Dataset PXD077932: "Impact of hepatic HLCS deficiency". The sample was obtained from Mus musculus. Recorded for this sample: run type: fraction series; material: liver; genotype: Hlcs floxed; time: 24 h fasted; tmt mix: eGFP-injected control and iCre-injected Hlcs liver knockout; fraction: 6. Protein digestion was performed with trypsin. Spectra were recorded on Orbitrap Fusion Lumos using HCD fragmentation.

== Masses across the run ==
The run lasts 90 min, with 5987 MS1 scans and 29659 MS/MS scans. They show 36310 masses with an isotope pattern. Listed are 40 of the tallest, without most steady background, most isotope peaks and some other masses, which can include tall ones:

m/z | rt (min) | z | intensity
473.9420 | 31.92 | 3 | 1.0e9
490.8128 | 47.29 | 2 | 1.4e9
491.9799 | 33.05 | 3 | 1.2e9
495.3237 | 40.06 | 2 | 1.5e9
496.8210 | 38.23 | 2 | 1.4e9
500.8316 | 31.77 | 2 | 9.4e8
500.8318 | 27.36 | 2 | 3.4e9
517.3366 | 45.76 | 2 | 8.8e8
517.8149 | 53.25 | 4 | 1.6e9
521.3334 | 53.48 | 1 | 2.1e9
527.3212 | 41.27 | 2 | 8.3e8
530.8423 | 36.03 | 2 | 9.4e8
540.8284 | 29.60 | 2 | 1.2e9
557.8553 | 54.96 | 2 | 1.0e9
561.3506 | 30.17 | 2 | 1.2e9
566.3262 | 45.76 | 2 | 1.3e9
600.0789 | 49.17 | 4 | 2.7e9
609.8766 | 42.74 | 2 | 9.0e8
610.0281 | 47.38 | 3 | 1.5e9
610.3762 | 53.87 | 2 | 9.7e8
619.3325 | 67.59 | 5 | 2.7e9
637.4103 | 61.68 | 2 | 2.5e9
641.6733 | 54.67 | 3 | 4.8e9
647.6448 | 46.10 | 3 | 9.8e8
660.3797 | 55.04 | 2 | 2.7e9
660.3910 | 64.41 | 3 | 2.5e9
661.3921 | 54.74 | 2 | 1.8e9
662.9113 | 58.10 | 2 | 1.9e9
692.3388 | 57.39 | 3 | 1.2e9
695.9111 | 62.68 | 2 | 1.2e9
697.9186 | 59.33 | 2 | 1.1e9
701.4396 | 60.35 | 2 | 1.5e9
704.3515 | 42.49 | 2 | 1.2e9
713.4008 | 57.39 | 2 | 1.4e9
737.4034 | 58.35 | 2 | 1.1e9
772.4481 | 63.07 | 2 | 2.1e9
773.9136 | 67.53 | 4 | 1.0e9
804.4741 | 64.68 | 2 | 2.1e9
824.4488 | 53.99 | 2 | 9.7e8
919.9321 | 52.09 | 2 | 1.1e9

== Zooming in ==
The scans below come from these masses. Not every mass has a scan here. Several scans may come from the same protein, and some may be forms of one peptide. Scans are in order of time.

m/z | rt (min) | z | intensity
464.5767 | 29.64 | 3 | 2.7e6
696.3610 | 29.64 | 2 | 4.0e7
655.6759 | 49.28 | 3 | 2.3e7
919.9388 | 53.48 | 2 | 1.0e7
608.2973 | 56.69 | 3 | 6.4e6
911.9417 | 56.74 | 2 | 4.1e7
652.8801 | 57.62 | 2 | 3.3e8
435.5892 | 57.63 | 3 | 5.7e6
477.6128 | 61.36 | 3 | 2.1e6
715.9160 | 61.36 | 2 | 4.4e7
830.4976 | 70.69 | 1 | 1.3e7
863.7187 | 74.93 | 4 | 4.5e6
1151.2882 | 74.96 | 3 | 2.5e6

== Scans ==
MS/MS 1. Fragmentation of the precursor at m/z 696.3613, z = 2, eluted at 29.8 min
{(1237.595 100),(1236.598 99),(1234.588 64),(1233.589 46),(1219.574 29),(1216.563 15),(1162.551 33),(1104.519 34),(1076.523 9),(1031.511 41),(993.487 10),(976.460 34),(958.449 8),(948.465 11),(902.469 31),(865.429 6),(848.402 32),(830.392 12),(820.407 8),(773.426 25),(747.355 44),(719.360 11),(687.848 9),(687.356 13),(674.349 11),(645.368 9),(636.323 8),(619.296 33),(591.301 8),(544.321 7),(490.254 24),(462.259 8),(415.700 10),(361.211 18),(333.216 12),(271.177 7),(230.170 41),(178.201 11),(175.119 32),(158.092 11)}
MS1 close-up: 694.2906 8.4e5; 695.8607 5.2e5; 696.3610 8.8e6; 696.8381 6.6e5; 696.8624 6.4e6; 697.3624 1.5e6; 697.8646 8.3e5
Ions assigned: 175.119 (y1 +R) | 544.321 (y4 +QQI) | 645.368 (y5 +T) | 773.426 (y6 +Q) | 902.469 (y7 +E) | 1031.511 (y8 +E) | 361.211 (b1 +[+229.1629]-M) | 490.254 (b2 +E) | 619.296 (b3 +E) | 747.355 (b4 +Q) | 848.402 (b5 +T) | 976.460 (b6 +Q) | 1104.519 (b7 +Q) | 158.092 (y1-NH3) | 271.177 (y2-NH3) | 830.392 (b5-H2O) | 958.449 (b6-H2O) | 333.216 (a1) | 462.259 (a2) | 591.301 (a3) | 719.360 (a4) | 820.407 (a5) | 948.465 (a6) | 1076.523 (a7) | 687.356 (prec-H2O²⁺) | 687.848 (prec-NH3²⁺) | 230.170 (cleaved tag)
ID: [+229.1629]-MEEQTQQIR
Confidence: 99%
Other possibilities: none

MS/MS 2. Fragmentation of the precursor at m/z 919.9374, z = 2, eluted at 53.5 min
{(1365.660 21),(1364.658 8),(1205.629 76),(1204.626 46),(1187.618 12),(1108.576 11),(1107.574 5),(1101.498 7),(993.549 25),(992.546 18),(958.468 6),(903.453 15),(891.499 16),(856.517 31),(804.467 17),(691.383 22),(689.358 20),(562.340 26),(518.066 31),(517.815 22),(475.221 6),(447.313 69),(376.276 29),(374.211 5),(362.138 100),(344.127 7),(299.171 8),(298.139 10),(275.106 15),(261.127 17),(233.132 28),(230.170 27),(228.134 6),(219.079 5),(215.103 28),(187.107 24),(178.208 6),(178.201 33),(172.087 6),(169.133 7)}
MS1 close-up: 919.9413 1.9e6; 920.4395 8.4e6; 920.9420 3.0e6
Ions assigned: 376.276 (y1 +K[+229.1629]) | 447.313 (y2 +A) | 562.340 (y3 +D) | 691.383 (y4 +E) | 804.467 (y5 +L) | 891.499 (y6 +S) | 992.546 (y7 +T) | 1107.574 (y8 +D) | 1204.626 (y9 +P) | 1364.658 (y10 +C[+57.0215]) | 215.103 (b2 +DV) | 362.138 (b3 +M[+15.9949]) | 475.221 (b4 +I) | 298.139 (b3-CH4SO) | 344.127 (b3-H2O) | 187.107 (a2) | 233.132 (int(M[+15.9949]I-CO)) | 261.127 (int(M[+15.9949]I)) | 230.170 (cleaved tag)
ID: DVM[+15.9949]IC[+57.0215]PDTSLEDAK[+229.1629]
Confidence: 99%
Other possibilities: none

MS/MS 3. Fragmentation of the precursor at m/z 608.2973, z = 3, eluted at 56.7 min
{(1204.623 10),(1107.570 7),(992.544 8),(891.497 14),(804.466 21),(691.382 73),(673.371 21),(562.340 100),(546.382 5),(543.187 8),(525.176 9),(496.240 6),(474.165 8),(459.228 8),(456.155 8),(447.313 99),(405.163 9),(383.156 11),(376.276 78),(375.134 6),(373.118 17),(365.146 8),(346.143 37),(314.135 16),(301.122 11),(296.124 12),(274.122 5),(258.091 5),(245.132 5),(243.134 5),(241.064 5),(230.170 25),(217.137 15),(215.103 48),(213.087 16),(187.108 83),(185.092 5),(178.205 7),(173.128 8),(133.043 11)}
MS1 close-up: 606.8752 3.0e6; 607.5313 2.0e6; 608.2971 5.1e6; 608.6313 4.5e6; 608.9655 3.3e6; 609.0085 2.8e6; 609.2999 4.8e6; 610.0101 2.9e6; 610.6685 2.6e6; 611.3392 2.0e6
Against scan 2, this peptide measures about 15.99 Da lighter. Recurring here: that scan's y2, y3, y4, y5, y6, y7, y8 and y9. Moved by the same mass: scan 2's b3 to 346.143, b4 to 459.228.
Ions assigned: 376.276 (y1 +K[+229.1629]) | 447.313 (y2 +A) | 562.340 (y3 +D) | 691.382 (y4 +E) | 804.466 (y5 +L) | 891.497 (y6 +S) | 992.544 (y7 +T) | 1107.570 (y8 +D) | 1204.623 (y9 +P) | 215.103 (b2 +DV) | 346.143 (b3 +M) | 459.228 (b4 +I) | 673.371 (y4-H2O) | 187.108 (a2) | 185.092 (int(PD-CO)) | 213.087 (int(PD)) | 217.137 (int(MI-CO)) | 243.134 (int(LE)) | 245.132 (int(MI)) | 258.091 (int(C[+57.0215]P)) | 274.122 (int(IC[+57.0215])) | 296.124 (int(PDT-H2O)) | 314.135 (int(PDT)) | 373.118 (int(C[+57.0215]PD)) | 405.163 (int(MIC[+57.0215])) | 474.165 (int(C[+57.0215]PDT)) | 133.043 (imm C(cam)) | 230.170 (cleaved tag)
ID: DVMIC[+57.0215]PDTSLEDAK[+229.1629]
Confidence: 99%
Other possibilities: none

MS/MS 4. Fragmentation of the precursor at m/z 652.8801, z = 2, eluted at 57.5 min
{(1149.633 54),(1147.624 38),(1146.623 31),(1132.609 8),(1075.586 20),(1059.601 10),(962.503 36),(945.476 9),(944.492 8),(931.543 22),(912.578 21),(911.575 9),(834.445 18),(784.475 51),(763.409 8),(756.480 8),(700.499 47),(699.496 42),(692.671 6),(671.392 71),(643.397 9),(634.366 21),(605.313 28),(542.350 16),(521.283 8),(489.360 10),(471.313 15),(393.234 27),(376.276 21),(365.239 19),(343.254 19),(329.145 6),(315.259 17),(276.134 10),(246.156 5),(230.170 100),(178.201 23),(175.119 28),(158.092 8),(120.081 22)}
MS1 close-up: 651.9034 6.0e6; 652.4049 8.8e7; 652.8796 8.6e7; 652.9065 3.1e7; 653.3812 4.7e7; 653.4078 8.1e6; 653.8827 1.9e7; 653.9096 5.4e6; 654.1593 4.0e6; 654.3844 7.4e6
Ions assigned: 175.119 (y1 +R) | 246.156 (y2 +A) | 521.283 (y4 +FQ) | 634.366 (y5 +I) | 763.409 (y6 +E) | 834.445 (y7 +A) | 962.503 (y8 +Q) | 343.254 (b1 +[+229.1629]-L) | 471.313 (b2 +Q) | 542.350 (b3 +A) | 671.392 (b4 +E) | 784.475 (b5 +I) | 931.543 (b6 +F) | 1059.601 (b7 +Q) | 158.092 (y1-NH3) | 944.492 (y8-H2O) | 945.476 (y8-NH3) | 315.259 (a1) | 643.397 (a4) | 756.480 (a5) | 276.134 (int(FQ)) | 329.145 (int(QAE)) | 120.081 (imm F) | 230.170 (cleaved tag)
ID: [+229.1629]-LQAEIFQAR
Confidence: 99%
Other possibilities: none

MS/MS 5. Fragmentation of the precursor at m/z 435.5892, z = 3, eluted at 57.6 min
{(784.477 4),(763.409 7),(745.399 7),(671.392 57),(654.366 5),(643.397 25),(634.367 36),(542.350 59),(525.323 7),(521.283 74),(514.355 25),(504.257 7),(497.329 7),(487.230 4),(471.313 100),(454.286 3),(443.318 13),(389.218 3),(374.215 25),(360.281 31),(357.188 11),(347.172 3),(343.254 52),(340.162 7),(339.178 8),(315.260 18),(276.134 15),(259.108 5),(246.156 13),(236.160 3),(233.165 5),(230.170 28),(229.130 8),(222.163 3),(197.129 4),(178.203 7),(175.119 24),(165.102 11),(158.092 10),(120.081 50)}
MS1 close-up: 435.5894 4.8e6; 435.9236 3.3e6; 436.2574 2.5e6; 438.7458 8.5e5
The same neutral mass as scan 4, at another charge and at about the same time. Recurring here: that scan's b3, b4, b5, y1, y2, y4, y5 and y6.
Ions assigned: 175.119 (y1 +R) | 246.156 (y2 +A) | 374.215 (y3 +Q) | 521.283 (y4 +F) | 634.367 (y5 +I) | 763.409 (y6 +E) | 343.254 (b1 +[+229.1629]-L) | 471.313 (b2 +Q) | 542.350 (b3 +A) | 671.392 (b4 +E) | 784.477 (b5 +I) | 158.092 (y1-NH3) | 229.130 (y2-NH3) | 357.188 (y3-NH3) | 504.257 (y4-NH3) | 745.399 (y6-H2O) | 454.286 (b2-NH3) | 525.323 (b3-NH3) | 654.366 (b4-NH3) | 315.260 (a1) | 443.318 (a2) | 514.355 (a3) | 643.397 (a4) | 276.134 (int(FQ)) | 347.172 (int(FQA)) | 389.218 (int(IFQ)) | 120.081 (imm F) | 230.170 (cleaved tag)
ID: [+229.1629]-LQAEIFQAR
Confidence: 99%
Other possibilities: none

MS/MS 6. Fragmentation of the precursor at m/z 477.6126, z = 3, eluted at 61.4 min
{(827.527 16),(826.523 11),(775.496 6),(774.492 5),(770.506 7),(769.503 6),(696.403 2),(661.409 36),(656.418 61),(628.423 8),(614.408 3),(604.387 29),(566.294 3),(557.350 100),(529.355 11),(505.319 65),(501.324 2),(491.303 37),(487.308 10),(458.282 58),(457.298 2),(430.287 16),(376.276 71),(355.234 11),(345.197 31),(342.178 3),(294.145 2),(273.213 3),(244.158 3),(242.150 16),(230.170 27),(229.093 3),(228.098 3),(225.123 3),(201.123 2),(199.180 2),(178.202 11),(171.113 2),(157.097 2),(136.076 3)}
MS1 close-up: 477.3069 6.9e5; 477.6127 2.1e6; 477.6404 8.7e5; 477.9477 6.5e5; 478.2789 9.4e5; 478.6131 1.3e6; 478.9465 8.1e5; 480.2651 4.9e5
Ions assigned: 376.276 (y1 +K[+229.1629]) | 491.303 (y2 +D) | 604.387 (y3 +L) | 242.150 (b2 +IQ) | 355.234 (b3 +L) | 696.403 (b6 +INN) | 225.123 (b2-NH3) | 342.178 (int(INN)) | 230.170 (cleaved tag)
ID: IQLINNMLDK[+229.1629]
Confidence: 99%
Other possibilities: none

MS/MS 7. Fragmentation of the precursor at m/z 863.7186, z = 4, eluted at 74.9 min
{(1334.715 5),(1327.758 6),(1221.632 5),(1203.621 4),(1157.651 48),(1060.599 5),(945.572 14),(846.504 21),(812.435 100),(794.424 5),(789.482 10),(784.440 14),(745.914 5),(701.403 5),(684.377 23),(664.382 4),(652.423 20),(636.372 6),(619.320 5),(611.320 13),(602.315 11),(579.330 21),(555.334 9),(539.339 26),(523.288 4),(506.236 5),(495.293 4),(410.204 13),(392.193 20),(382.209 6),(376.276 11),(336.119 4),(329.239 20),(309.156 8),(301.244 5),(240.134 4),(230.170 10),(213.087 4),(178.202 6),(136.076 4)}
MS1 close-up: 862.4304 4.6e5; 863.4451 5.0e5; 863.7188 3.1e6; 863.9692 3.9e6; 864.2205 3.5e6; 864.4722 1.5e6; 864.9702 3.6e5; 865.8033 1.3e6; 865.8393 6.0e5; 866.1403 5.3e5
Ions assigned: 376.276 (y1 +K[+229.1629]) | 539.339 (y2 +Y) | 652.423 (y3 +L) | 789.482 (y4 +H) | 846.504 (y5 +G) | 945.572 (y6 +V) | 1060.599 (y7 +D) | 1157.651 (y8 +P) | 579.330 (y8²⁺) | 1327.758 (y10 +GL) | 664.382 (y10²⁺) | 745.914 (y11²⁺ +Y) | 329.239 (b1 +[+229.1629]-V) | 555.334 (b3 +PE) | 684.377 (b4 +E) | 812.435 (b5 +Q) | 1221.632 (b9) | 1334.715 (b10 +L) | 794.424 (b5-H2O) | 1203.621 (b9-H2O) | 301.244 (a1) | 784.440 (a5) | 213.087 (int(PD)) | 309.156 (int(PPN)) | 336.119 (int(DYG)) | 410.204 (int(PPNT)) | 506.236 (int(PDVGH)) | 523.288 (int(PPNTL)) | 619.320 (int(PDVGHL)) | 636.372 (int(PPNTLI)) | 136.076 (imm Y) | 230.170 (cleaved tag)
ID: [+229.1629]-VPEEQPPNTLIGSLAADYGLPDVGHLYK[+229.1629]
Confidence: 99%
Other possibilities: none

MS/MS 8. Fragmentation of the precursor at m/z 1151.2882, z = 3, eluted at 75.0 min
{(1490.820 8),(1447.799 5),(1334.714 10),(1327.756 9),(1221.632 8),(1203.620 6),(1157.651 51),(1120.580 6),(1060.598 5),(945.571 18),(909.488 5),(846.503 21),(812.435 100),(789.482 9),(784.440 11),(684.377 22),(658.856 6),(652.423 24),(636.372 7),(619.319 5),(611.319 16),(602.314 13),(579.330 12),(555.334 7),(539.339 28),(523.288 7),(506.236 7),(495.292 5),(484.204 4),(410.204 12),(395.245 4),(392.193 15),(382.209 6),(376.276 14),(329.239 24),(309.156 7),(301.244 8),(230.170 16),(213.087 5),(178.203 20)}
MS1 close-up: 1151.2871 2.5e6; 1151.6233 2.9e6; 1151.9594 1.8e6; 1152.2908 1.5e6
Same neutral mass as scan 7, at another charge and at about the same time. The peaks in common include that scan's y3, y4, y5, y6, y7, y8, y8²⁺ and y10.
Ions assigned: 376.276 (y1 +K[+229.1629]) | 539.339 (y2 +Y) | 652.423 (y3 +L) | 789.482 (y4 +H) | 395.245 (y4²⁺) | 846.503 (y5 +G) | 945.571 (y6 +V) | 1060.598 (y7 +D) | 1157.651 (y8 +P) | 579.330 (y8²⁺) | 1327.756 (y10 +GL) | 1490.820 (y11 +Y) | 329.239 (b1 +[+229.1629]-V) | 555.334 (b3 +PE) | 684.377 (b4 +E) | 812.435 (b5 +Q) | 909.488 (b6 +P) | 1120.580 (b8 +PN) | 1221.632 (b9 +T) | 1334.714 (b10 +L) | 1447.799 (b11 +I) | 1203.620 (b9-H2O) | 301.244 (a1) | 784.440 (a5) | 213.087 (int(PD)) | 309.156 (int(PPN)) | 410.204 (int(PPNT)) | 484.204 (int(PEEQ)) | 506.236 (int(PDVGH)) | 523.288 (int(PPNTL)) | 619.319 (int(PDVGHL)) | 636.372 (int(PPNTLI)) | 230.170 (cleaved tag)
ID: [+229.1629]-VPEEQPPNTLIGSLAADYGLPDVGHLYK[+229.1629]
Confidence: 99%
Other possibilities: none

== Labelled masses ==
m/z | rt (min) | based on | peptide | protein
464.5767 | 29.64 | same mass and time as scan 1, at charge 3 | [+229.1629]-MEEQTQQIR | Apoe
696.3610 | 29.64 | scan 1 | [+229.1629]-MEEQTQQIR | Apoe
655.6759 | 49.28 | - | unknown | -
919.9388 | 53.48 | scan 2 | DVM[+15.9949]IC[+57.0215]PDTSLEDAK[+229.1629] | Park7
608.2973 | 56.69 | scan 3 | DVMIC[+57.0215]PDTSLEDAK[+229.1629] | Park7
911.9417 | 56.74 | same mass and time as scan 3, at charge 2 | DVMIC[+57.0215]PDTSLEDAK[+229.1629] | Park7
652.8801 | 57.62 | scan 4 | [+229.1629]-LQAEIFQAR | Apoe
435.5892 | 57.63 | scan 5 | [+229.1629]-LQAEIFQAR | Apoe
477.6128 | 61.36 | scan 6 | IQLINNMLDK[+229.1629] | Pgk1
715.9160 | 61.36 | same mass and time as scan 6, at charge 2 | IQLINNMLDK[+229.1629] | Pgk1
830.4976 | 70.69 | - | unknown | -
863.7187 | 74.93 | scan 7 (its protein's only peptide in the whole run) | [+229.1629]-VPEEQPPNTLIGSLAADYGLPDVGHLYK[+229.1629] | Pcdh1 (rests on one peptide)
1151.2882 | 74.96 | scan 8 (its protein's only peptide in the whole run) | [+229.1629]-VPEEQPPNTLIGSLAADYGLPDVGHLYK[+229.1629] | Pcdh1 (rests on one peptide)

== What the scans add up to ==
- Scans 1, 4 and 5: 2 peptides of Apolipoprotein E (Apoe, P08226). These scans cover residues 253-270 of its 311 residues.